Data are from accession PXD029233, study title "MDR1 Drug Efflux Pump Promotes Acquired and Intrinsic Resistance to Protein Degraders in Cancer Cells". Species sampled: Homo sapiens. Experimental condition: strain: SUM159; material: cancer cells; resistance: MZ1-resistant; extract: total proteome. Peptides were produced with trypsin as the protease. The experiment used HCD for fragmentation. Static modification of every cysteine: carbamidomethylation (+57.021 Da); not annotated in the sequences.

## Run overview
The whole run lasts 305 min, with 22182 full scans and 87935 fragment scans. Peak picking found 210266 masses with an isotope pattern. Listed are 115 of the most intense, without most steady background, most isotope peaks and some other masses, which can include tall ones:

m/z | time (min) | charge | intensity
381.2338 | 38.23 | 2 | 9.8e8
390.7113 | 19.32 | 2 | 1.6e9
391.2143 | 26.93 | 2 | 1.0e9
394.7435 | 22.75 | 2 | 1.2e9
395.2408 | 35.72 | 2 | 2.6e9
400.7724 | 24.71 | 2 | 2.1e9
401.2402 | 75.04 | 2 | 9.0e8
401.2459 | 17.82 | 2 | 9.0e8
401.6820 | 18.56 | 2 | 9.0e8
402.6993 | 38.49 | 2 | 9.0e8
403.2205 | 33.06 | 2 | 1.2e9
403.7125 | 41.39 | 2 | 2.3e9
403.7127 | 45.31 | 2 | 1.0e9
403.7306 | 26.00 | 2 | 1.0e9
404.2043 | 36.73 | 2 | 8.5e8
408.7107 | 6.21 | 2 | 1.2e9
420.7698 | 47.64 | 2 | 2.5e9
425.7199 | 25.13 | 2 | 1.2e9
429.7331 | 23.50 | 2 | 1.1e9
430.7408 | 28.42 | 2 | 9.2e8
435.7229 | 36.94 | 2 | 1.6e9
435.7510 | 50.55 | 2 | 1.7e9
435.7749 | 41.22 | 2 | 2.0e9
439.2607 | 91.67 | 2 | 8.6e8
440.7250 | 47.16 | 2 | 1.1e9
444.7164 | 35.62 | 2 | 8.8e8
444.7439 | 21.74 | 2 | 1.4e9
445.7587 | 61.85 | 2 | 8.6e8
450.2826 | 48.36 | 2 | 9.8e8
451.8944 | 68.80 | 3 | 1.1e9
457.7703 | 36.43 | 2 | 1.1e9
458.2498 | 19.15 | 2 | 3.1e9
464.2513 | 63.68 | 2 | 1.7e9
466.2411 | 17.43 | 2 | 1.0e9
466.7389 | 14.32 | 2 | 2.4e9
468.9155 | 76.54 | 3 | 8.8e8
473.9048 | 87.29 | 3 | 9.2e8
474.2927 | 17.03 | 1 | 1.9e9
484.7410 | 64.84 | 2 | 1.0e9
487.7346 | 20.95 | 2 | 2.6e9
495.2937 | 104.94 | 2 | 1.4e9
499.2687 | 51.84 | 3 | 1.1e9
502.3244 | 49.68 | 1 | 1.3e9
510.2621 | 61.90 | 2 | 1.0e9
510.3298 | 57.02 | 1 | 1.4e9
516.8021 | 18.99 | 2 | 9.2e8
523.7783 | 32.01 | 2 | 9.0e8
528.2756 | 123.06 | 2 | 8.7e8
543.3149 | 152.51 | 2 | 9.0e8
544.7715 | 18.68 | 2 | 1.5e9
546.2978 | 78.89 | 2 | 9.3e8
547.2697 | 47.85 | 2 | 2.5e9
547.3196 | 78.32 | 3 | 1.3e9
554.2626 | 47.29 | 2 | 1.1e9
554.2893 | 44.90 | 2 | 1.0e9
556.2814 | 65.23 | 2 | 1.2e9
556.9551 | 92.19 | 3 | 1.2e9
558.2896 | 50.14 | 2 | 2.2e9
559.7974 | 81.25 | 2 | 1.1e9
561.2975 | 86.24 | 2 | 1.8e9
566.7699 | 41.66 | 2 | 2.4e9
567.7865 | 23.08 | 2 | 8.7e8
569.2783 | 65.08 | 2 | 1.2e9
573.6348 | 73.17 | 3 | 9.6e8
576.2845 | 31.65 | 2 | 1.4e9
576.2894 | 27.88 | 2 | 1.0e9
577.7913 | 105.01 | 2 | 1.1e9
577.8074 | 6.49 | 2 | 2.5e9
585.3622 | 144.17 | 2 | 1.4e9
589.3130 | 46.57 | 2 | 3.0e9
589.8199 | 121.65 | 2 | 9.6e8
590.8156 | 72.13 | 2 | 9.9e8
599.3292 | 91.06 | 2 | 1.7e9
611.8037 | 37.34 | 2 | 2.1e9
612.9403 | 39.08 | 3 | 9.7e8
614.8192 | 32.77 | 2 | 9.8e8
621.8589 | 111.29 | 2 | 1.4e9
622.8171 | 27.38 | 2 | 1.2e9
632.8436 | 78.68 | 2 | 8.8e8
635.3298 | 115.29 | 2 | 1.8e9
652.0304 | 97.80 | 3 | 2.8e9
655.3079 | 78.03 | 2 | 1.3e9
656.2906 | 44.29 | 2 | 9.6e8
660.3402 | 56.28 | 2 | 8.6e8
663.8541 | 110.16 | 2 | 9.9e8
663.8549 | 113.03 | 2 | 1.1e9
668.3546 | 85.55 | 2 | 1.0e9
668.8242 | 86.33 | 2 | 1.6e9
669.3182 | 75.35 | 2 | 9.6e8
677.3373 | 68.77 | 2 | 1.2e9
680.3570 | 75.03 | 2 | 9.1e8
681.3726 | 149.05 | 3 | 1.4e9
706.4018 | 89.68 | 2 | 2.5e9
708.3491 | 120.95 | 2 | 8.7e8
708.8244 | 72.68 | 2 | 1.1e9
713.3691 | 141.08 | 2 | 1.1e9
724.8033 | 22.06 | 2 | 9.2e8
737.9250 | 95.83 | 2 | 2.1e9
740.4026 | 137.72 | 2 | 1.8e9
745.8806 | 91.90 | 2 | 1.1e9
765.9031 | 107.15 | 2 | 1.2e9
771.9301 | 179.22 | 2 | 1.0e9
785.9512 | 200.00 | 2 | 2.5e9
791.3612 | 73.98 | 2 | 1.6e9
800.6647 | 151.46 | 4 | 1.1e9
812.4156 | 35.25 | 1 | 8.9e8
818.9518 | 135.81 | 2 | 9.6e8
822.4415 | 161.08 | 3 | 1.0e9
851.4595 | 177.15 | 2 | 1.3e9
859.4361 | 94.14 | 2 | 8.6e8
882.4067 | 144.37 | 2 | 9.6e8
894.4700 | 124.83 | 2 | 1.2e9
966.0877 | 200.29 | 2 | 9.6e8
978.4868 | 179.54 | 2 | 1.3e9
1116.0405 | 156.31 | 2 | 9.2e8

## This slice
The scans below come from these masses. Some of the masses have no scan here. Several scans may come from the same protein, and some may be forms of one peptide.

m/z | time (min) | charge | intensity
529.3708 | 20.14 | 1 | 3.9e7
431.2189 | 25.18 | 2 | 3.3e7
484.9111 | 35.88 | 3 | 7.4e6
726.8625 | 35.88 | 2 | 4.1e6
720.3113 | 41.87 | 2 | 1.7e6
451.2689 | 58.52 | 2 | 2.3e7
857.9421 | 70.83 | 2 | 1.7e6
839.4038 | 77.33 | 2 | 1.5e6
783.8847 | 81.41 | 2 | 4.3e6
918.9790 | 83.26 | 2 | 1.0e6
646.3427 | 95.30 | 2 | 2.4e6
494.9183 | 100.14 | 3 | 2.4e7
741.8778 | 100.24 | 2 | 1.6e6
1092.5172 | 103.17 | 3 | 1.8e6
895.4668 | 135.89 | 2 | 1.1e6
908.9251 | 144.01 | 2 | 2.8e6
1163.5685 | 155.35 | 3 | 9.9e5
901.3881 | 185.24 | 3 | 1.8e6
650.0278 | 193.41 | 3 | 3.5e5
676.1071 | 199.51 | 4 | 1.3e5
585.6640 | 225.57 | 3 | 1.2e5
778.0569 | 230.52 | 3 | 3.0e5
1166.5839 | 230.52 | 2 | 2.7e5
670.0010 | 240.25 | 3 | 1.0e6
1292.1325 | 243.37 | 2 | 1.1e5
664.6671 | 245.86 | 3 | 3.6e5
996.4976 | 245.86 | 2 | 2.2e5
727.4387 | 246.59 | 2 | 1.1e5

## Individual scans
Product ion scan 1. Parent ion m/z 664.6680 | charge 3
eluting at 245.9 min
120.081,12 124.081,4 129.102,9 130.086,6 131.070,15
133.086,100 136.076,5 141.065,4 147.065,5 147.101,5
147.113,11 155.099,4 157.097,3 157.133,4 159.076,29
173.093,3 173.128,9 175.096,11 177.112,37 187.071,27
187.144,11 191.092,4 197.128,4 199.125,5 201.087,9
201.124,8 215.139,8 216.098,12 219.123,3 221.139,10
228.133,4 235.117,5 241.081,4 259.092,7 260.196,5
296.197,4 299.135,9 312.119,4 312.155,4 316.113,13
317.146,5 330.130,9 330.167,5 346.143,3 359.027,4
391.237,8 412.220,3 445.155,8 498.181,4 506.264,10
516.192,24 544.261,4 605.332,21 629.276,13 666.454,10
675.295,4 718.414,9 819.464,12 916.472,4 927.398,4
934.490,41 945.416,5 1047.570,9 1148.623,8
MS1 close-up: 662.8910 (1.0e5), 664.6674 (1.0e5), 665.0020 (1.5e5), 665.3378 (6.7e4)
Annotated peaks: 129.10 -> y1-H2O; 130.09 -> y1-NH3; 147.11 -> y1; 159.08 -> a2; 173.09 -> internal-AE-CO; 173.13 -> internal-IS-CO; 187.07 -> b2; 187.14 -> internal-TI-CO; 197.13 -> internal-TI-H2O; 201.09 -> internal-AE; 201.12 -> internal-IS; 215.14 -> internal-TI; 216.10 -> internal-SQ; 241.08 -> internal-EE-H2O; 259.09 -> internal-EE; 260.20 -> y2; 299.14 -> internal-SQT-H2O; 312.12 -> internal-AEE-H2O; 312.16 -> internal-TID-H2O; 316.11 -> b3; 317.15 -> internal-SQT; 330.13 -> internal-AEE; 330.17 -> internal-TID; 346.14 -> internal-VDM; 391.24 -> y3; 445.16 -> b4; 498.18 -> b5-H2O; 506.26 -> y4; 516.19 -> b5; 605.33 -> y5; 629.28 -> b6; 718.41 -> y6; 819.46 -> y7; 916.47 -> y8-H2O; 927.40 -> b9-H2O; 934.49 -> y8; 945.42 -> b9; 1047.57 -> y9; 1148.62 -> y10
Candidate: DAEEAISQTIDTIVDMIK, confident, 99%
Source protein: Collagen alpha-1(VI) chain (COL6A1, P12109)

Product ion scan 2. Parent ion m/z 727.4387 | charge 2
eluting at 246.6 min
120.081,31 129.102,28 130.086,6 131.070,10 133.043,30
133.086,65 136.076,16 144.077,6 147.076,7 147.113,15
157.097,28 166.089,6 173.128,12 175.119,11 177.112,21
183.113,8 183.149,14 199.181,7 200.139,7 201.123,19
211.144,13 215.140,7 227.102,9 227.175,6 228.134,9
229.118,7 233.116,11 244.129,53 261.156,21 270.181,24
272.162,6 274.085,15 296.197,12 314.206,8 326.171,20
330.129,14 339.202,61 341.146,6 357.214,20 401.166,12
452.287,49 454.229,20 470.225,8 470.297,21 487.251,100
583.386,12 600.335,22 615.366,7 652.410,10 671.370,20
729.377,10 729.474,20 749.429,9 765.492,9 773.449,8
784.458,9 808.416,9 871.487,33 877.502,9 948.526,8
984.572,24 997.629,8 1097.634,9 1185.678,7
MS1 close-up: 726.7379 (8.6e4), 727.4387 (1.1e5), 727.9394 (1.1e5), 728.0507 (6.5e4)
Annotated peaks: 129.10 -> a1; 130.09 -> y1-NH3; 147.11 -> y1; 157.10 -> b1; 173.13 -> internal-LS-CO; 183.11 -> internal-LS-H2O; 183.15 -> internal-LP-CO; 199.18 -> internal-LI-CO; 201.12 -> internal-LS; 211.14 -> internal-LP; 227.10 -> internal-PE; 227.18 -> internal-LI; 244.13 -> y2-NH3; 261.16 -> y2; 270.18 -> b2; 272.16 -> internal-SIA; 296.20 -> internal-LSL-H2O; 314.21 -> internal-LSL; 339.20 -> b3-H2O; 341.15 -> internal-PEN; 357.21 -> b3; 452.29 -> b4-H2O; 454.23 -> internal-LPEN; 470.23 -> y4-NH3; 470.30 -> b4; 487.25 -> y4; 583.39 -> b5; 600.34 -> y5; 671.37 -> y6; 765.49 -> b7-H2O; 784.46 -> y7; 871.49 -> y8; 984.57 -> y9
Candidate: [+43.0058]-LLSLISIALPENK, probable, 90%
Source protein: E3 ubiquitin-protein ligase HUWE1 (HUWE1, Q7Z6Z7)

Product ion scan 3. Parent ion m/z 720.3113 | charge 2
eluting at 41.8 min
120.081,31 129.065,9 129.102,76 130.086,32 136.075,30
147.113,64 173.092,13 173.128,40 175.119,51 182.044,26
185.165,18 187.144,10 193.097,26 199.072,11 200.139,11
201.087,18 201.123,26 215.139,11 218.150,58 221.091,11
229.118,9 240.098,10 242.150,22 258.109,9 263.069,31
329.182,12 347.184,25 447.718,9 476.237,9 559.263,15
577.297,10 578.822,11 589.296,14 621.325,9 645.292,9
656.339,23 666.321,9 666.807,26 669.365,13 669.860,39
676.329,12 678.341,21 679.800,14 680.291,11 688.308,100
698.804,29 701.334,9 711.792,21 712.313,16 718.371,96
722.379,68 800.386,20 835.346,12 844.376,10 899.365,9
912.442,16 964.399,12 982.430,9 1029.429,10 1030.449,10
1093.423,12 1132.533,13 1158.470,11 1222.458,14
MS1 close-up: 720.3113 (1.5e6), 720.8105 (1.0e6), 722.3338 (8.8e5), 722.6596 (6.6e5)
Annotated peaks: 120.08 -> Imm-F; 129.10 -> y1-H2O; 130.09 -> y1-NH3; 147.11 -> y1; 200.14 -> y2-H2O; 201.12 -> y2-NH3; 218.15 -> y2; 329.18 -> y3-H2O; 347.18 -> b2; 476.24 -> y4; 559.26 -> b4; 688.31 -> prec-CH4SO(2+); 711.79 -> prec-NH3(2+); 835.35 -> b6; 964.40 -> b7; 1029.43 -> b8-CH4SO; 1093.42 -> b8; 1158.47 -> b9-CH4SO; 1222.46 -> b9
Candidate: [+43.0058]-FRPDM[+15.9949]EEEEAK, probable, 85%
Source protein: Proteasome subunit beta type-7 (PSMB7, Q99436)

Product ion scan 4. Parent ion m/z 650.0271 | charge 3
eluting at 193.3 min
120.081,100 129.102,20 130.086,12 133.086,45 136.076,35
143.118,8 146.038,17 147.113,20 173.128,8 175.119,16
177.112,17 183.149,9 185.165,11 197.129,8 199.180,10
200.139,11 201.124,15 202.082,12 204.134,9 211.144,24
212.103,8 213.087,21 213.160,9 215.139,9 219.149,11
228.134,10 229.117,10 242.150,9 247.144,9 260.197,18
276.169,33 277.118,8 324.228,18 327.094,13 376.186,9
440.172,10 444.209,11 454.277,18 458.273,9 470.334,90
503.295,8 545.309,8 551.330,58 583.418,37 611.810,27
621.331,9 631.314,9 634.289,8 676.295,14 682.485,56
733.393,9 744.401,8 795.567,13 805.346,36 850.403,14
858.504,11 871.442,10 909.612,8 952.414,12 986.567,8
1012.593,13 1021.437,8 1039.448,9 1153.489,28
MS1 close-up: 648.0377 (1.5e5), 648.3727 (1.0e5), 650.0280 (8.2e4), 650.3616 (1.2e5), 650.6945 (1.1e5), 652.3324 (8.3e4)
Annotated peaks: 120.08 -> Imm-F; 129.10 -> y1-H2O; 130.09 -> y1-NH3; 147.11 -> y1; 260.20 -> y2; 324.23 -> internal-IPL; 470.33 -> y4; 583.42 -> y5; 682.49 -> y6; 795.57 -> y7; 805.35 -> b6; 909.61 -> y8; 952.41 -> b7; 1021.44 -> b8-H2O; 1039.45 -> b8; 1153.49 -> b9
Candidate: EDRFQEFSNIVIPLIK, confident, 99%
Source protein: Proteasome adapter and scaffold protein ECM29 (ECPAS, Q5VYK3)

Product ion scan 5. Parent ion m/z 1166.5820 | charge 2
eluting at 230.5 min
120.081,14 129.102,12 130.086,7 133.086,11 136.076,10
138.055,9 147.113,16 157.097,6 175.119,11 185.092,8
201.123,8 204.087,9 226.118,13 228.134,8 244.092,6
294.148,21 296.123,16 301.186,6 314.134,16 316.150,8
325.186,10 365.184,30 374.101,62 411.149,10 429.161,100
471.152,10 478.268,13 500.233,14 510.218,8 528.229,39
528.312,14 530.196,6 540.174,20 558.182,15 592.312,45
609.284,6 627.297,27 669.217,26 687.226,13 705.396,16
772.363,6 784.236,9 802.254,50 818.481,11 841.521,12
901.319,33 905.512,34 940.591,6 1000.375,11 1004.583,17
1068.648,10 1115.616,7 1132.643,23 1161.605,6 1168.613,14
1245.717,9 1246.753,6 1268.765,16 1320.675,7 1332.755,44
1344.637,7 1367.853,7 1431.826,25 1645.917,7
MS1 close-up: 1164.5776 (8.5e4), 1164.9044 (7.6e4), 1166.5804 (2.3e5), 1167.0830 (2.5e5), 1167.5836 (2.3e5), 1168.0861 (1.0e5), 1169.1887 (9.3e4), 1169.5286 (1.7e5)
Annotated peaks: 129.10 -> y1-H2O; 130.09 -> y1-NH3; 147.11 -> y1; 157.10 -> internal-PS-CO; 185.09 -> internal-PS; 201.12 -> internal-SL; 228.13 -> internal-QV; 294.15 -> y2; 296.12 -> internal-PSE-H2O; 301.19 -> y3-CH4SO; 314.13 -> internal-PSE; 365.18 -> y3; 374.10 -> b3; 429.16 -> internal-PSED; 471.15 -> b4; 478.27 -> y4; 528.23 -> internal-PSEDV; 528.31 -> y5-CH4SO; 540.17 -> b5-H2O; 558.18 -> b5; 592.31 -> y5; 627.30 -> internal-PSEDVV; 669.22 -> b6-H2O; 687.23 -> b6; 705.40 -> y6; 802.25 -> b7; 818.48 -> y7; 901.32 -> b8; 905.51 -> y8; 1004.58 -> y9; 1115.62 -> y10-NH3; 1132.64 -> y10; 1245.72 -> y11; 1332.76 -> y12; 1431.83 -> y13; 1645.92 -> y15
Candidate: [-17.0265]-QDM[+15.9949]PSEDVVSLQVSLINLAM[+15.9949]K, confident, 99%
Source protein: Vacuolar protein sorting-associated protein 35 (VPS35, Q96QK1)

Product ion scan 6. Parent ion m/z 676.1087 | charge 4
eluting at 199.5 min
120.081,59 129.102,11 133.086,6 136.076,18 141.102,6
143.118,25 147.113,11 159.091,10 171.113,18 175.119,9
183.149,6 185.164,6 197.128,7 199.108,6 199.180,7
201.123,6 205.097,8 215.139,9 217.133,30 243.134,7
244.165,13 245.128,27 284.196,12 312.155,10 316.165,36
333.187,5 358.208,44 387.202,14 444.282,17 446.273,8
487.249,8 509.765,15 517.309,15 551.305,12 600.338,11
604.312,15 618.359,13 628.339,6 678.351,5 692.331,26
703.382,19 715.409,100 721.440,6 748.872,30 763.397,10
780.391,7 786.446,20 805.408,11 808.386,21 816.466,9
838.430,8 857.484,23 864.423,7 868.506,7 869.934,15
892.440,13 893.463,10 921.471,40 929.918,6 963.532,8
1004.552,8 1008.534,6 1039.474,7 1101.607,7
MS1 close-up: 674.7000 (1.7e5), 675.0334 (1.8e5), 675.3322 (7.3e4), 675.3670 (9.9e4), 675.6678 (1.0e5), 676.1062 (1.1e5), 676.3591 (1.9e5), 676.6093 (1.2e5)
Annotated peaks: 120.08 -> Imm-F; 129.10 -> y1-H2O; 147.11 -> y1; 444.28 -> y4; 604.31 -> y5; 692.33 -> b12(2+); 703.38 -> y6; 748.87 -> b13(2+); 805.41 -> b14(2+); 816.47 -> y7; 869.93 -> b15(2+); 963.53 -> y8
Candidate: KTEEPPRDFDPALLEFLVCPLSK, probable, 90%
Source protein: Protein preY, mitochondrial (PYURF, Q96I23)

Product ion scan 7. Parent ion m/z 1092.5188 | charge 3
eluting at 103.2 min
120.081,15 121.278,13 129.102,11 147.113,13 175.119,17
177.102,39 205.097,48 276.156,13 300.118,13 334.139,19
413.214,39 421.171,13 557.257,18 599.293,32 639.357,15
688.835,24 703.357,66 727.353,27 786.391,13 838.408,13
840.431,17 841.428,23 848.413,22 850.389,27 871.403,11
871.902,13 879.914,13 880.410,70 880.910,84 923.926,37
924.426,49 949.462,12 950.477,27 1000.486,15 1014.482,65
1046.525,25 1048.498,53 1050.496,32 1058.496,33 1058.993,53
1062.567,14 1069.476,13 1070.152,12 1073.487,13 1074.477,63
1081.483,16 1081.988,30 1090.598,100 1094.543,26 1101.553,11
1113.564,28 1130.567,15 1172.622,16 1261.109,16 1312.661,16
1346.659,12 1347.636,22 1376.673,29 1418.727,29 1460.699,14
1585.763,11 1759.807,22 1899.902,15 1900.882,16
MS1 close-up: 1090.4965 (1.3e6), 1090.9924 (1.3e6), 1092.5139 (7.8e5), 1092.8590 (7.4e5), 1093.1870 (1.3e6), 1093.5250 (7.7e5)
Annotated peaks: 120.08 -> Imm-F; 175.12 -> y1; 639.36 -> y6-CH4SO; 688.84 -> y12(2+); 703.36 -> y6; 786.39 -> y7-CH4SO; 850.39 -> y7; 949.46 -> y8; 1000.49 -> b10; 1050.50 -> y9; 1073.49 -> y20-NH3(2+); 1081.99 -> y20(2+); 1113.56 -> b11; 1312.66 -> y12-CH4SO; 1346.66 -> y24(2+); 1376.67 -> y12; 1585.76 -> b16; 1899.90 -> b19
Candidate: AADGPGDRFIIGESQAGEQPTQTVM[+15.9949]PGQVM[+15.9949]R, probable, 90%
Source protein: Gephyrin (GPHN, Q9NQX3)

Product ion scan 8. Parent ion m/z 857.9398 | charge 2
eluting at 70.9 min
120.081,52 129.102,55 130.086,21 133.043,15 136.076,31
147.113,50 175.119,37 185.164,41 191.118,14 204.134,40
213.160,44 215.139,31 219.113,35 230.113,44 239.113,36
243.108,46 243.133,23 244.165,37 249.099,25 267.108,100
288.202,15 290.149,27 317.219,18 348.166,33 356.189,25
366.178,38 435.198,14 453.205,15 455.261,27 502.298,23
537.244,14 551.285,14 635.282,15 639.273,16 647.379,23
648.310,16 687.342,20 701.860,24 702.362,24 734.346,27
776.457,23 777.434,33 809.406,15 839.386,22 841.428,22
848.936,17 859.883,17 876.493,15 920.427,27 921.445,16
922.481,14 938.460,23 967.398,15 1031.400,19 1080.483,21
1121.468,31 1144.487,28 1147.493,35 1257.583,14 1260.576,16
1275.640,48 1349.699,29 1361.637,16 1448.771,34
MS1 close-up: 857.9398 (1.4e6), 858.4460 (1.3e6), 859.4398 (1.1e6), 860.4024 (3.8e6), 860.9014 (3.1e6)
Annotated peaks: 120.08 -> Imm-F; 129.10 -> y1-H2O; 130.09 -> y1-NH3; 147.11 -> y1; 204.13 -> y2; 239.11 -> a2; 243.11 -> internal-QGG; 249.10 -> b2-H2O; 267.11 -> b2; 317.22 -> y3; 348.17 -> b3-H2O; 366.18 -> b3; 435.20 -> b4-H2O; 453.21 -> b4; 502.30 -> y6; 639.27 -> b6; 839.39 -> b8; 848.94 -> prec-H2O(2+); 876.49 -> y9; 938.46 -> b9; 1349.70 -> y14; 1448.77 -> y15
Candidate: HEVSGETVVFQGGALGK, confident, 99%
Source protein: Proteasome adapter and scaffold protein ECM29 (ECPAS, Q5VYK3)

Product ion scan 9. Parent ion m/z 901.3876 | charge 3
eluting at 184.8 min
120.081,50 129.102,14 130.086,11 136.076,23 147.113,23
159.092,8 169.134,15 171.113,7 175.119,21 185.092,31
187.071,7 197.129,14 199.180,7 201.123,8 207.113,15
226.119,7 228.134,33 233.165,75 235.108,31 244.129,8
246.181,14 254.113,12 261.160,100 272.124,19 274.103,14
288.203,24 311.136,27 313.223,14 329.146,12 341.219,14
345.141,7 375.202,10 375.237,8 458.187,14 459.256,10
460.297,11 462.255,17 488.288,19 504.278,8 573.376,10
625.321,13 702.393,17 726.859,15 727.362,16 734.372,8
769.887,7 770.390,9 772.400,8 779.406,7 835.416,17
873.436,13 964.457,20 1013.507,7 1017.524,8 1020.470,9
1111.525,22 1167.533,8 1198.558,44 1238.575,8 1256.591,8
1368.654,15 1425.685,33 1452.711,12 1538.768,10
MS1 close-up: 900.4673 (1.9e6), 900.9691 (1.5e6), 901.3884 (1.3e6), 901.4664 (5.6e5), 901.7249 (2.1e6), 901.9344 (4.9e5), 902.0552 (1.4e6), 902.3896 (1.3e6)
Annotated peaks: 120.08 -> Imm-F; 129.10 -> y1-H2O; 130.09 -> y1-NH3; 136.08 -> Imm-Y; 147.11 -> y1; 185.09 -> b2; 244.13 -> a3; 246.18 -> y2; 254.11 -> b3-H2O; 272.12 -> b3; 274.10 -> internal-SGE; 311.14 -> b4-H2O; 329.15 -> b4; 345.14 -> internal-ASGE; 458.19 -> b5; 462.26 -> y4; 625.32 -> y5; 873.44 -> y7; 1020.47 -> y8; 1167.53 -> y9; 1238.58 -> y10
Candidate: [+42.0106]-AASGESGTSGGGGSTEEAFM[+15.9949]TFYSEVK, confident, 99%
Source protein: DnaJ homolog subfamily C member 8 (DNAJC8, O75937)
Likely co-fragmented peptide: LFIGGLSFETTEESLR/2 at m/z 899.97, with 175.12 -> y1; 261.16 -> b2; 288.20 -> y2; 375.24 -> y3; 488.29 -> b5; 504.28 -> y4; 734.37 -> y6; 835.42 -> y7; 964.46 -> y8; 1111.53 -> y9; 1198.56 -> y10; 1425.69 -> y13; 1538.77 -> y14

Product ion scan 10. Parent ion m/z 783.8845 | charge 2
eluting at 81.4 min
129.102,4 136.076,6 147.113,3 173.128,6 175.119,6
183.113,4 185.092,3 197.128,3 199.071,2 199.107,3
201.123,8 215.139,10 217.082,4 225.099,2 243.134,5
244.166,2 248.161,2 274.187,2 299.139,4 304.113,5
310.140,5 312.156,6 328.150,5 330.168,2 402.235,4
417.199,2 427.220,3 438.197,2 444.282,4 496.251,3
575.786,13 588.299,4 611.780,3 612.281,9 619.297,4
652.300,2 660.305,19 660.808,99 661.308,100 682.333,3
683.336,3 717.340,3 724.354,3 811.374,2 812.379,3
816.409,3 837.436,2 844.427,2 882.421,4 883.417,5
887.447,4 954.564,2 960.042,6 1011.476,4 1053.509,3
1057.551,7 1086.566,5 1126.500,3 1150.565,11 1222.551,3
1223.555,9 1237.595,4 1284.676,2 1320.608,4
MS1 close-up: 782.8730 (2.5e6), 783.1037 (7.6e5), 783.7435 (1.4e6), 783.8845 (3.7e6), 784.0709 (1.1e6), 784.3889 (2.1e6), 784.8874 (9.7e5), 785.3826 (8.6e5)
Annotated peaks: 129.10 -> y1-H2O; 147.11 -> y1; 173.13 -> a2; 183.11 -> b2-H2O; 201.12 -> b2; 248.16 -> y2; 312.16 -> b3-H2O; 330.17 -> b3; 417.20 -> b4; 575.79 -> y10(2+); 619.30 -> y11(2+); 724.35 -> y6; 837.44 -> y7; 1053.51 -> y9; 1086.57 -> y10-CH4SO; 1150.57 -> y10; 1237.60 -> y11
Candidate: ISESPSEIM[+15.9949]ESLTK, confident, 99%
Source protein: E3 ubiquitin-protein ligase HUWE1 (HUWE1, Q7Z6Z7)

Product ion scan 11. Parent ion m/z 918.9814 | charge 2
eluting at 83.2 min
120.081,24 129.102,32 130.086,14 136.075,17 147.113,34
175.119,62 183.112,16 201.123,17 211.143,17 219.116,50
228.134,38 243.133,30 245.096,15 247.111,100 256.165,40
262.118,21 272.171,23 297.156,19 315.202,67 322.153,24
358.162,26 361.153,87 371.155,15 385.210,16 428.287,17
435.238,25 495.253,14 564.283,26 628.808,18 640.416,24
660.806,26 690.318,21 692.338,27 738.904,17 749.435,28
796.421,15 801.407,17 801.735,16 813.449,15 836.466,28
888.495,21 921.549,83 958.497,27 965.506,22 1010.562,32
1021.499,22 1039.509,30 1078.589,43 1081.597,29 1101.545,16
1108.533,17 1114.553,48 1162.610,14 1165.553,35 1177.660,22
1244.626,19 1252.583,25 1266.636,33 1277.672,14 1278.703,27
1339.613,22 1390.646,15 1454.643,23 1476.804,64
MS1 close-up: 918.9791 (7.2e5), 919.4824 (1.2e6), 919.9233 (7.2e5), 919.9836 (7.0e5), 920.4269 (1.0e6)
Annotated peaks: 129.10 -> y1-H2O; 130.09 -> y1-NH3; 147.11 -> y1; 183.11 -> b2-CH4SO; 201.12 -> y2-NH3; 219.12 -> a2; 247.11 -> b2; 297.16 -> b3-CH4SO; 315.20 -> y3; 361.15 -> b3; 428.29 -> y4; 495.25 -> b5-CH4SO; 738.90 -> y14(2+); 749.44 -> y7; 801.41 -> b15-H2O(2+); 836.47 -> y8; 965.51 -> y9; 1078.59 -> y10; 1177.66 -> y11; 1278.70 -> y12; 1476.80 -> y14
Candidate: M[+15.9949]VNPTTVLESPHSLPAK, confident, 99%
Source protein: E3 ubiquitin-protein ligase HUWE1 (HUWE1, Q7Z6Z7)
Likely co-fragmented peptide: AALEDSSGSSELQEIM[+15.9949]R/2 at m/z 919.93, with 175.12 -> y1; 256.17 -> b3; 322.15 -> y2; 385.21 -> b4; 435.24 -> y3; 564.28 -> y4; 692.34 -> y5; 1021.50 -> y8; 1108.53 -> y9; 1165.55 -> y10; 1252.58 -> y11; 1339.61 -> y12; 1454.64 -> y13

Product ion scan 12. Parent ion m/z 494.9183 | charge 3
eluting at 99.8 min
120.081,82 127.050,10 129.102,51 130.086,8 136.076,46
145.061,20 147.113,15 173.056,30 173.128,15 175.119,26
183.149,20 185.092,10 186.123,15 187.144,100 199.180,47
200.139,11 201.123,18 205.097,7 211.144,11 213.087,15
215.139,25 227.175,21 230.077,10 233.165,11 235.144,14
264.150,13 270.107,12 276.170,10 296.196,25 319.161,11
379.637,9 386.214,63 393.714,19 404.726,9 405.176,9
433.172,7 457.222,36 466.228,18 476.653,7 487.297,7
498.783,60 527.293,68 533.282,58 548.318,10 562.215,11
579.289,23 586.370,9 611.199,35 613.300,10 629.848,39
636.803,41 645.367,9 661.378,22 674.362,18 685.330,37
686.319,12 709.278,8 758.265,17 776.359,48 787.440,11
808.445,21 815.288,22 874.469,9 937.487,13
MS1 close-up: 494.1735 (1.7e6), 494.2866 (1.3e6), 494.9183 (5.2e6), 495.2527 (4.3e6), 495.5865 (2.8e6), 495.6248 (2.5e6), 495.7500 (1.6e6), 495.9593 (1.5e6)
Annotated peaks: 120.08 -> Imm-F; 136.08 -> Imm-Y; 175.12 -> y1; 183.15 -> a2; 211.14 -> b2; 270.11 -> internal-PDG; 386.21 -> y3; 404.73 -> y6(2+); 433.17 -> internal-PDGY; 457.22 -> y11(3+); 533.28 -> y4; 562.22 -> internal-PDGYE; 579.29 -> y9(2+); 636.80 -> y10(2+); 661.38 -> y5; 685.33 -> y11(2+); 709.28 -> internal-PDGYEF; 808.45 -> y6; 937.49 -> y7
Candidate: LPDGYEFKFPNR, confident, 99%
Source protein: Galectin-1 (LGALS1, P09382)

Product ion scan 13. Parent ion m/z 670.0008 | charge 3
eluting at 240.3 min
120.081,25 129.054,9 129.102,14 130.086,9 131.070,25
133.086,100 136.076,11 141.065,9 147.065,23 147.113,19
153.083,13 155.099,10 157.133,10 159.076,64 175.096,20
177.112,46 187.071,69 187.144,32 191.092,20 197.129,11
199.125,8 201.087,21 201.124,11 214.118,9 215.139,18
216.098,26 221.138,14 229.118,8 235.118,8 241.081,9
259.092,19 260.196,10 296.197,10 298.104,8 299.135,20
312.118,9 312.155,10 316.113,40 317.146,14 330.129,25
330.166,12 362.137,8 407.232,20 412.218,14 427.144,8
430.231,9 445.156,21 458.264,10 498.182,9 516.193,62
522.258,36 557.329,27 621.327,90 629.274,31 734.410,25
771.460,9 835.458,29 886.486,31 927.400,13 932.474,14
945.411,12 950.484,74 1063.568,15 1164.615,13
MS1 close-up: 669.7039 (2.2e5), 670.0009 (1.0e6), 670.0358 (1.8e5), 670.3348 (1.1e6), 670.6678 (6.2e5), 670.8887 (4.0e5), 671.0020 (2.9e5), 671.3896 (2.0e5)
Compared with scan 1, the neutral mass is about 16.00 Da heavier. Shared peaks include that scan's b2, b3, b4, b5, b6, b9, y1 and y2. Shifted by that mass: scan 1's y3 to 407.23, y4 to 522.26, y5 to 621.33, y6 to 734.41, y7 to 835.46.
Annotated peaks: 129.10 -> y1-H2O; 130.09 -> y1-NH3; 147.11 -> y1; 159.08 -> a2; 187.07 -> b2; 187.14 -> internal-TI-CO; 197.13 -> internal-TI-H2O; 201.09 -> internal-AE; 201.12 -> internal-IS; 215.14 -> internal-TI; 216.10 -> internal-SQ; 229.12 -> internal-ID; 241.08 -> internal-EE-H2O; 259.09 -> internal-EE; 260.20 -> y2; 298.10 -> b3-H2O; 299.14 -> internal-SQT-H2O; 312.12 -> internal-AEE-H2O; 312.16 -> internal-TID-H2O; 316.11 -> b3; 317.15 -> internal-SQT; 330.13 -> internal-AEE; 330.17 -> internal-TID; 362.14 -> internal-VDM[+15.9949]; 407.23 -> y3; 427.14 -> b4-H2O; 430.23 -> internal-ISQT; 445.16 -> b4; 498.18 -> b5-H2O; 516.19 -> b5; 522.26 -> y4; 557.33 -> y5-CH4SO; 621.33 -> y5; 629.27 -> b6; 734.41 -> y6; 771.46 -> y7-CH4SO; 835.46 -> y7; 886.49 -> y8-CH4SO; 927.40 -> b9-H2O; 932.47 -> y8-H2O; 945.41 -> b9; 950.48 -> y8; 1063.57 -> y9; 1164.62 -> y10
Candidate: DAEEAISQTIDTIVDM[+15.9949]IK, confident, 99%
Source protein: Collagen alpha-1(VI) chain (COL6A1, P12109)

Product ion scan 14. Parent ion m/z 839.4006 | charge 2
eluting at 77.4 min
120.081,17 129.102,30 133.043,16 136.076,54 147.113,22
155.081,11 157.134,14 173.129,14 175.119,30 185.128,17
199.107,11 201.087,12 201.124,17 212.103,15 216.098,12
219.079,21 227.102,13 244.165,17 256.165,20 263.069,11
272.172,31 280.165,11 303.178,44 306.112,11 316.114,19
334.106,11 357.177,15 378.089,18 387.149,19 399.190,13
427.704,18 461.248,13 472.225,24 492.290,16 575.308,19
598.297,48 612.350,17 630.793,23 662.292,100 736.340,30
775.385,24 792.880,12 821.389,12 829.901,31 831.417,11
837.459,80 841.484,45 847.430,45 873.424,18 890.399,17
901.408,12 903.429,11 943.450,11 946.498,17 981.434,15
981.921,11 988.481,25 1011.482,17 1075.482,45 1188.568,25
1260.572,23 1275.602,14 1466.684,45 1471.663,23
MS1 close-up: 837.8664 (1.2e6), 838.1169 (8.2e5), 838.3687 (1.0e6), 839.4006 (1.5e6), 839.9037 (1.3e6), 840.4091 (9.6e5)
Annotated peaks: 157.13 -> a2; 175.12 -> y1; 185.13 -> b2; 256.17 -> b3; 303.18 -> y2; 306.11 -> internal-AM[+15.9949]S; 357.18 -> internal-QDI; 472.23 -> b5-H2O; 598.30 -> y5-CH4SO; 662.29 -> y5; 890.40 -> y7; 903.43 -> b9; 1011.48 -> y9-CH4SO; 1075.48 -> y9; 1188.57 -> y10; 1275.60 -> y11
Candidate: AIAM[+15.9949]SLGQDIPM[+15.9949]DQR, confident, 99%
Source protein: E3 ubiquitin-protein ligase HUWE1 (HUWE1, Q7Z6Z7)

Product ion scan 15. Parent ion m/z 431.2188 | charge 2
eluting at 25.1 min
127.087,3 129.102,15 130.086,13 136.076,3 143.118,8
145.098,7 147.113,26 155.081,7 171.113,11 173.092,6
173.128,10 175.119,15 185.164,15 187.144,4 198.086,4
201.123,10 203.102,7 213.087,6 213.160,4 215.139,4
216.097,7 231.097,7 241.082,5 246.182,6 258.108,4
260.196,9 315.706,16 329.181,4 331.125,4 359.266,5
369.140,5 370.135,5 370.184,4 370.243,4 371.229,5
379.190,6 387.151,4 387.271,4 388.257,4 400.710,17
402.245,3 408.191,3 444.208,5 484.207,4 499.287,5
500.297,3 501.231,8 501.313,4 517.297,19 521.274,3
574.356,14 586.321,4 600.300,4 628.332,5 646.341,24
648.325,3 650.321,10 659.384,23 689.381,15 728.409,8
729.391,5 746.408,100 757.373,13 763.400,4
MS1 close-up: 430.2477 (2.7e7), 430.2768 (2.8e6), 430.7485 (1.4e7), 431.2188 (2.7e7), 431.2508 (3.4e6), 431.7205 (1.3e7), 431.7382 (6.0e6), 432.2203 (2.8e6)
Annotated peaks: 129.10 -> y1-H2O; 130.09 -> y1-NH3; 147.11 -> y1; 203.10 -> a2; 213.09 -> b2-H2O; 231.10 -> b2
Candidate: ETEQINK, unlikely, 35%; or SQETPATK, unlikely, 20%; or ETEQLNK, unlikely, 10%
Source protein: Vacuolar protein sorting-associated protein 35 (VPS35, Q96QK1) (or a close relative), if the peptide is right
Likely co-fragmented peptide: LGDSQLVK/2 at m/z 430.25, with 171.11 -> b2; 246.18 -> y2; 359.27 -> y3; 501.23 -> b5; 574.36 -> y5; 689.38 -> y6; 746.41 -> y7

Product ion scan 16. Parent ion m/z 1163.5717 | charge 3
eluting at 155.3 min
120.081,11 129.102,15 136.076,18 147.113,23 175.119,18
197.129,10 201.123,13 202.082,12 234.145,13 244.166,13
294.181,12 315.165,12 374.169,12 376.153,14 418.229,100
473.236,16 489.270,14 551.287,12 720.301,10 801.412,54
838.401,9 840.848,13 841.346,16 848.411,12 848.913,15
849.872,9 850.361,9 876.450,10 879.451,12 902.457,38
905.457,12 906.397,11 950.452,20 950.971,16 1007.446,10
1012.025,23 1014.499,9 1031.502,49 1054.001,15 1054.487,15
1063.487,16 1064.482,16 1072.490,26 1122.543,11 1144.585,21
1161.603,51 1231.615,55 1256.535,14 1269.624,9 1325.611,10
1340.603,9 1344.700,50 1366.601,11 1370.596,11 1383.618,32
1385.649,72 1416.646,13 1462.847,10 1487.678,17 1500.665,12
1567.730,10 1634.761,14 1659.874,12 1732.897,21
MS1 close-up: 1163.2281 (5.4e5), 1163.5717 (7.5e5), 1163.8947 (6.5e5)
Annotated peaks: 120.08 -> Imm-F; 129.10 -> y1-H2O; 147.11 -> y1; 201.12 -> internal-SI; 202.08 -> internal-NS; 234.15 -> y2; 315.17 -> internal-INS; 374.17 -> internal-NSAT; 418.23 -> y4; 489.27 -> y5; 720.30 -> b12-H2O(2+); 801.41 -> y8; 850.36 -> b15-NH3(2+); 902.46 -> y9; 906.40 -> b16-H2O(2+); 1031.50 -> y10; 1063.49 -> b19-H2O(2+); 1072.49 -> b19(2+); 1144.59 -> y11; 1231.62 -> y12; 1256.54 -> b10; 1344.70 -> y13
Candidate: EQFM[+15.9949]ENHNPINSATSISNIISIETPNTAPSSK isolated at M+1, probable, 90%
Source protein: RWD domain-containing protein 4 (RWDD4, Q6NW29)

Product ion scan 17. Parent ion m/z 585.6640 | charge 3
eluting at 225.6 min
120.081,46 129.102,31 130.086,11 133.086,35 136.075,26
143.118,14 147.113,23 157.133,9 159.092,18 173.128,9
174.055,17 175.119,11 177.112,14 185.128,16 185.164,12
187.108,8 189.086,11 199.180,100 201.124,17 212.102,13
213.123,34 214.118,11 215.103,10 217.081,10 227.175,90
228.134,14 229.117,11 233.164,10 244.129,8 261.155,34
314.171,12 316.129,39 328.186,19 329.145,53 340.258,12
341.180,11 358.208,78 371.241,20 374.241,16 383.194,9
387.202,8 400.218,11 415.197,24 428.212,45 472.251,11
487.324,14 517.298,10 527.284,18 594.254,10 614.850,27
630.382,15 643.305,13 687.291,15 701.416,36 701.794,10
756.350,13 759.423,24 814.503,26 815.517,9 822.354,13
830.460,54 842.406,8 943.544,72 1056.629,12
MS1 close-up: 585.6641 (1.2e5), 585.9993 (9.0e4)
Annotated peaks: 129.10 -> y1-H2O; 130.09 -> y1-NH3; 147.11 -> y1; 159.09 -> Imm-W; 214.12 -> b2; 244.13 -> y2-NH3; 261.16 -> y2; 314.17 -> internal-DVV; 328.19 -> internal-VLD; 329.15 -> b3; 374.24 -> y3; 400.22 -> a4; 415.20 -> internal-VPW[+31.9898]; 428.21 -> b4; 487.32 -> y4; 527.28 -> b5; 614.85 -> y10(2+); 643.31 -> internal-PW[+31.9898]VLD; 701.42 -> y6; 814.50 -> y7; 842.41 -> b7
Candidate: VNDVVPW[+31.9898]VLDVILNK, probable, 85%
Source protein: Proteasome adapter and scaffold protein ECM29 (ECPAS, Q5VYK3)

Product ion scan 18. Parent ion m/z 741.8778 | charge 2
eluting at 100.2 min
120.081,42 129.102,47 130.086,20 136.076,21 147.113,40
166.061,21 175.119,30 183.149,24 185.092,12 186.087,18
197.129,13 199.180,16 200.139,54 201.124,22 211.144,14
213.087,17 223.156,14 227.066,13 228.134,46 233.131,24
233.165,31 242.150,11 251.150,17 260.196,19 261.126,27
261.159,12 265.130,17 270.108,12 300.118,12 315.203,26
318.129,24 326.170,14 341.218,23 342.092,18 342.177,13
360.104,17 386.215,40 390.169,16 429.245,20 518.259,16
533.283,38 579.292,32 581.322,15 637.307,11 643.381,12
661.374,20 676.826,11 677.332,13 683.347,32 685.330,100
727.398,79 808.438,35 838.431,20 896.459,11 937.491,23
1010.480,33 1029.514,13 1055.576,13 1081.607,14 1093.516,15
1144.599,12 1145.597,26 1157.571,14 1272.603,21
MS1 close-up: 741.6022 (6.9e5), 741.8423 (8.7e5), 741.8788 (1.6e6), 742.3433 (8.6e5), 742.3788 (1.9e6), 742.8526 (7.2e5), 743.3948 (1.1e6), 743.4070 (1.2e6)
Same neutral mass as scan 12, in a different charge state and at about the same time. Recurring here: that scan's y1, y3, y4, y5, y6, y7, y9(2+) and y11(2+).
Annotated peaks: 120.08 -> Imm-F; 136.08 -> Imm-Y; 175.12 -> y1; 183.15 -> a2; 211.14 -> b2; 270.11 -> internal-PDG; 326.17 -> b3; 386.22 -> y3; 533.28 -> y4; 579.29 -> y9(2+); 661.37 -> y5; 676.83 -> y11-NH3(2+); 677.33 -> y11-NH3(2+) isotope; 685.33 -> y11(2+); 808.44 -> y6; 937.49 -> y7; 1157.57 -> y9; 1272.60 -> y10
Candidate: LPDGYEFKFPNR, probable, 90%
Source protein: Galectin-1 (LGALS1, P09382)

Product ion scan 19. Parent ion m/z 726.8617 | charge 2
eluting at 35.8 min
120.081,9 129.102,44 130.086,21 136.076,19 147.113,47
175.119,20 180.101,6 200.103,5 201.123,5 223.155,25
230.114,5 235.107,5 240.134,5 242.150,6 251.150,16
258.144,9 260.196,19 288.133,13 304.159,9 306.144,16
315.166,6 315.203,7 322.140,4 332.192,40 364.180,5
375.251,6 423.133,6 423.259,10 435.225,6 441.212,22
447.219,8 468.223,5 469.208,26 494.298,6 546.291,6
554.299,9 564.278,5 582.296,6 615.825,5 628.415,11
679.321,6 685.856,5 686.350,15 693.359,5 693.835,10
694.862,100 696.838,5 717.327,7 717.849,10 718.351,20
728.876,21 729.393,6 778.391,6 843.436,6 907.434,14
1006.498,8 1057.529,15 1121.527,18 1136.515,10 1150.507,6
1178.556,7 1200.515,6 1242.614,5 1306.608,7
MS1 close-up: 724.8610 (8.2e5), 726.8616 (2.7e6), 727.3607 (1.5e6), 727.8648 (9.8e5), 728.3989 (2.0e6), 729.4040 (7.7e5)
Annotated peaks: 120.08 -> Imm-F; 129.10 -> y1-H2O; 130.09 -> y1-NH3; 147.11 -> y1; 258.14 -> y2-NH3; 315.17 -> y3-NH3; 332.19 -> y3; 375.25 -> a3; 447.22 -> y4; 546.29 -> y5; 679.32 -> b5; 694.86 -> prec-CH4SO(2+); 717.85 -> prec-H2O(2+); 718.35 -> prec-NH3(2+); 778.39 -> b6; 843.44 -> b7-CH4SO; 907.43 -> b7; 1006.50 -> b8; 1057.53 -> b9-CH4SO; 1121.53 -> b9; 1178.56 -> b10; 1242.61 -> b11-CH4SO; 1306.61 -> b11
Candidate: RFVM[+15.9949]EVEVDGQK, confident, 99%
Source protein: Interleukin enhancer-binding factor 3 (ILF3, Q12906) (or a close relative)

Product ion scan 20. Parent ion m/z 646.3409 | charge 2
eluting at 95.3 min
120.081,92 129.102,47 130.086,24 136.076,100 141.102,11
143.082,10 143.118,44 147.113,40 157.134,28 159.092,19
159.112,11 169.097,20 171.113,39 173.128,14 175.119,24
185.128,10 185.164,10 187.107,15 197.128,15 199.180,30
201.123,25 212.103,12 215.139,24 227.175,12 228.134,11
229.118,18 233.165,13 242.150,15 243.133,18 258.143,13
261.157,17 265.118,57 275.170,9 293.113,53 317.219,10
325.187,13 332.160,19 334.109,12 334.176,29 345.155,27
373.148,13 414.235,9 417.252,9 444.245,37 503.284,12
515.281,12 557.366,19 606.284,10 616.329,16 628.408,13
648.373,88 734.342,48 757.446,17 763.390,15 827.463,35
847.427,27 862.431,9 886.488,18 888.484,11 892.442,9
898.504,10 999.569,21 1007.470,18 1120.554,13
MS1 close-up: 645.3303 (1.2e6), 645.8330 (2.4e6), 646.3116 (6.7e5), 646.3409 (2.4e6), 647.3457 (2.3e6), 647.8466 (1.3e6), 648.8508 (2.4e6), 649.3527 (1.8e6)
Annotated peaks: 129.10 -> y1-H2O; 130.09 -> y1-NH3; 136.08 -> Imm-Y; 147.11 -> y1; 265.12 -> a2; 293.11 -> b2; 557.37 -> y5; 628.41 -> y6; 757.45 -> y7; 886.49 -> y8; 999.57 -> y9
Candidate: YELEEAPLTVK, probable, 95%
Source protein: Isoform 2 of Segment polarity protein dishevelled homolog DVL-1 (DVL1, O14640-2)

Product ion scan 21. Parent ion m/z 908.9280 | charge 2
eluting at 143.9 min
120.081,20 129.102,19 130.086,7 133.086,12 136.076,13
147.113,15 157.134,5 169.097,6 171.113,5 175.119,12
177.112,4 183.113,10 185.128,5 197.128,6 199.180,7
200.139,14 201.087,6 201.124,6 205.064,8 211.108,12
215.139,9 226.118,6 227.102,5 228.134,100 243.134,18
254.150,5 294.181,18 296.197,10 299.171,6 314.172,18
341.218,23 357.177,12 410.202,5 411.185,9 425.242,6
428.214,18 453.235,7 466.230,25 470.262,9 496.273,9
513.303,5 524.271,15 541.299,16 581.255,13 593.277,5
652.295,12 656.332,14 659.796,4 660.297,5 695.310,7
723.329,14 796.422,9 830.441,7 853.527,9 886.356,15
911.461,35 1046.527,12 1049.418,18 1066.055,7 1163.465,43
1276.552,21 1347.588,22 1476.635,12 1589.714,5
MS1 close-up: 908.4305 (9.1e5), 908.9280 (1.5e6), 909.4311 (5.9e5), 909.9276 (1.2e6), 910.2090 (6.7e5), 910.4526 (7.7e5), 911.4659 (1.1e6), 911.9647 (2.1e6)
Annotated peaks: 120.08 -> Imm-F; 129.10 -> y1-H2O; 130.09 -> y1-NH3; 136.08 -> Imm-Y; 147.11 -> y1; 157.13 -> internal-AI-CO; 185.13 -> internal-AI; 200.14 -> a2; 201.09 -> internal-EA; 211.11 -> b2-NH3; 215.14 -> internal-LE-CO; 228.13 -> b2; 243.13 -> internal-LE; 294.18 -> y2; 299.17 -> internal-AIN; 314.17 -> internal-LEA; 341.22 -> b3; 357.18 -> internal-NLE; 428.21 -> internal-NLEA; 453.24 -> b4-NH3; 466.23 -> y4; 470.26 -> b4; 513.30 -> a5; 524.27 -> b5-NH3; 541.30 -> b5; 581.26 -> y5; 652.30 -> y6; 723.33 -> y7; 886.36 -> y8; 1049.42 -> y9; 1163.47 -> y10; 1276.55 -> y11; 1347.59 -> y12; 1476.64 -> y13; 1589.71 -> y14
Candidate: LNLEAINYM[+31.9898]AADGDFK, probable, 90%
Source protein: Galectin-1 (LGALS1, P09382)

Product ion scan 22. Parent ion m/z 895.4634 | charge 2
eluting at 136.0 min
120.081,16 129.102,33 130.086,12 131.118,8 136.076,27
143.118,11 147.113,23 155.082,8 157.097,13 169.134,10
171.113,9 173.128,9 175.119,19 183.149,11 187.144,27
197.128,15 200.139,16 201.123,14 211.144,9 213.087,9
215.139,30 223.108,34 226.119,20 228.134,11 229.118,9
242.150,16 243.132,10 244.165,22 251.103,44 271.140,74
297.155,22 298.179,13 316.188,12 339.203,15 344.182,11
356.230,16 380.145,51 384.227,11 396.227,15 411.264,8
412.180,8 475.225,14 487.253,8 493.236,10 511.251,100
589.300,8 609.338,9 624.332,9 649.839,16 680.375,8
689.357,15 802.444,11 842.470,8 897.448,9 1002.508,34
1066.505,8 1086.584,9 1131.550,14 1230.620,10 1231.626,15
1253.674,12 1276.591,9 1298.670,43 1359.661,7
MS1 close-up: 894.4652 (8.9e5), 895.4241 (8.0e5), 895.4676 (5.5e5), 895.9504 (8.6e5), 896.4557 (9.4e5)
Annotated peaks: -
Candidate: no peptide assigned

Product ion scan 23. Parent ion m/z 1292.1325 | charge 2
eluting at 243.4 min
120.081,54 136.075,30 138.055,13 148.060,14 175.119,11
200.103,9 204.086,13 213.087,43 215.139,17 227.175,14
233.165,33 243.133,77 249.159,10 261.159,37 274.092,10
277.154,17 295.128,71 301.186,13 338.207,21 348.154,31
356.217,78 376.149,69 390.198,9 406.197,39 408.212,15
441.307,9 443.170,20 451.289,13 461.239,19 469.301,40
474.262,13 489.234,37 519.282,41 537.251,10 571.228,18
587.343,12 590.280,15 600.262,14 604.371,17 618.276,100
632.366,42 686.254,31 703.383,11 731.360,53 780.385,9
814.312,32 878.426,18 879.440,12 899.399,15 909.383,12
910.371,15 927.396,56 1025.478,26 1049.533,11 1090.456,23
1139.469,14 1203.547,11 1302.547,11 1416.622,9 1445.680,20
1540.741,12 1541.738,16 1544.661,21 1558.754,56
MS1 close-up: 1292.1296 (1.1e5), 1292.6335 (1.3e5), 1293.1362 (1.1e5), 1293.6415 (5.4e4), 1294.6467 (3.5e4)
Annotated peaks: 120.08 -> Imm-F; 136.08 -> Imm-Y; 148.06 -> y1; 215.14 -> a2; 243.13 -> b2; 295.13 -> y2; 338.21 -> b3-H2O; 356.22 -> b3; 376.15 -> internal-PDY; 390.20 -> y3-H2O; 406.20 -> internal-YLE; 408.21 -> y3; 441.31 -> a4; 443.17 -> internal-PCGQ; 451.29 -> b4-H2O; 469.30 -> b4; 489.23 -> internal-LPDY; 519.28 -> internal-YLEL; 537.25 -> y4; 571.23 -> internal-PCGQQ; 604.37 -> a5; 618.28 -> internal-PDYLE; 632.37 -> b5; 686.25 -> internal-PCGQQD; 731.36 -> internal-PDYLEL; 1025.48 -> y8; 1445.68 -> b12; 1540.74 -> b13-H2O; 1541.74 -> b13-NH3; 1558.75 -> b13
Candidate: ELLLYPCGQQDQLPDYLELFE, probable, 90%
Source protein: SH2 domain-containing protein 4A (SH2D4A, Q9H788)

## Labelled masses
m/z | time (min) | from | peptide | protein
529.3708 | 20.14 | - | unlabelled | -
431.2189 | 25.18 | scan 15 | ETEQINK (only a guess) | VPS35 (or a close relative), if the peptide is right
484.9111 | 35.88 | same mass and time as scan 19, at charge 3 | RFVM[+15.9949]EVEVDGQK | ILF3 (or a close relative)
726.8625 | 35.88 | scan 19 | RFVM[+15.9949]EVEVDGQK | ILF3 (or a close relative)
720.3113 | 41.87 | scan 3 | [+43.0058]-FRPDM[+15.9949]EEEEAK | PSMB7
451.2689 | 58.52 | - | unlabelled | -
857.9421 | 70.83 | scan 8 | HEVSGETVVFQGGALGK | ECPAS
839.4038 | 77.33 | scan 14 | AIAM[+15.9949]SLGQDIPM[+15.9949]DQR | HUWE1
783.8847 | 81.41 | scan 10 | ISESPSEIM[+15.9949]ESLTK | HUWE1
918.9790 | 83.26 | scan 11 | M[+15.9949]VNPTTVLESPHSLPAK | HUWE1
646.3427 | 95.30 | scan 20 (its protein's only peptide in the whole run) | YELEEAPLTVK | DVL1 (rests on one peptide)
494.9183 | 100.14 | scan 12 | LPDGYEFKFPNR | LGALS1
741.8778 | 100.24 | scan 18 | LPDGYEFKFPNR | LGALS1
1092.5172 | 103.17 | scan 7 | AADGPGDRFIIGESQAGEQPTQTVM[+15.9949]PGQVM[+15.9949]R | GPHN
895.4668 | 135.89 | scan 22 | unlabelled | -
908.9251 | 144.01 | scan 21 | LNLEAINYM[+31.9898]AADGDFK | LGALS1
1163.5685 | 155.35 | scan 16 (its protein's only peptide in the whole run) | EQFM[+15.9949]ENHNPINSATSISNIISIETPNTAPSSK isolated at M+1 | RWDD4 (rests on one peptide)
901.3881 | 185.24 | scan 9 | [+42.0106]-AASGESGTSGGGGSTEEAFM[+15.9949]TFYSEVK | DNAJC8
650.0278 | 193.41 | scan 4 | EDRFQEFSNIVIPLIK | ECPAS
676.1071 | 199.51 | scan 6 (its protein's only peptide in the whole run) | KTEEPPRDFDPALLEFLVCPLSK | PYURF (rests on one peptide)
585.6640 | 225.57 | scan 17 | VNDVVPW[+31.9898]VLDVILNK | ECPAS
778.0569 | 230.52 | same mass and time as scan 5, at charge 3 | [-17.0265]-QDM[+15.9949]PSEDVVSLQVSLINLAM[+15.9949]K | VPS35
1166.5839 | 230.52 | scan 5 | [-17.0265]-QDM[+15.9949]PSEDVVSLQVSLINLAM[+15.9949]K | VPS35
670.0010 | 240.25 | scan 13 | DAEEAISQTIDTIVDM[+15.9949]IK | COL6A1
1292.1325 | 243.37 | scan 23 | ELLLYPCGQQDQLPDYLELFE | SH2D4A
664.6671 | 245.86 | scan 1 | DAEEAISQTIDTIVDMIK | COL6A1
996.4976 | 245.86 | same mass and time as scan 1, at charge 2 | DAEEAISQTIDTIVDMIK | COL6A1
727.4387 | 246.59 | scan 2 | [+43.0058]-LLSLISIALPENK | HUWE1

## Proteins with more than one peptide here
- Scans 2, 10, 11 and 14: 4 peptides of E3 ubiquitin-protein ligase HUWE1 (HUWE1, Q7Z6Z7). These scans cover residues 232-245, 1209-1225, 1378-1392 and 3456-3468 of its 4374 residues.
- Scans 4, 8 and 17: 3 peptides of Proteasome adapter and scaffold protein ECM29 (ECPAS, Q5VYK3). These scans cover residues 935-949, 1040-1056 and 1648-1663 of its 1845 residues.
- Scans 12, 18 and 21: 2 peptides of Galectin-1 (LGALS1, P09382). These scans cover residues 101-128 of its 135 residues.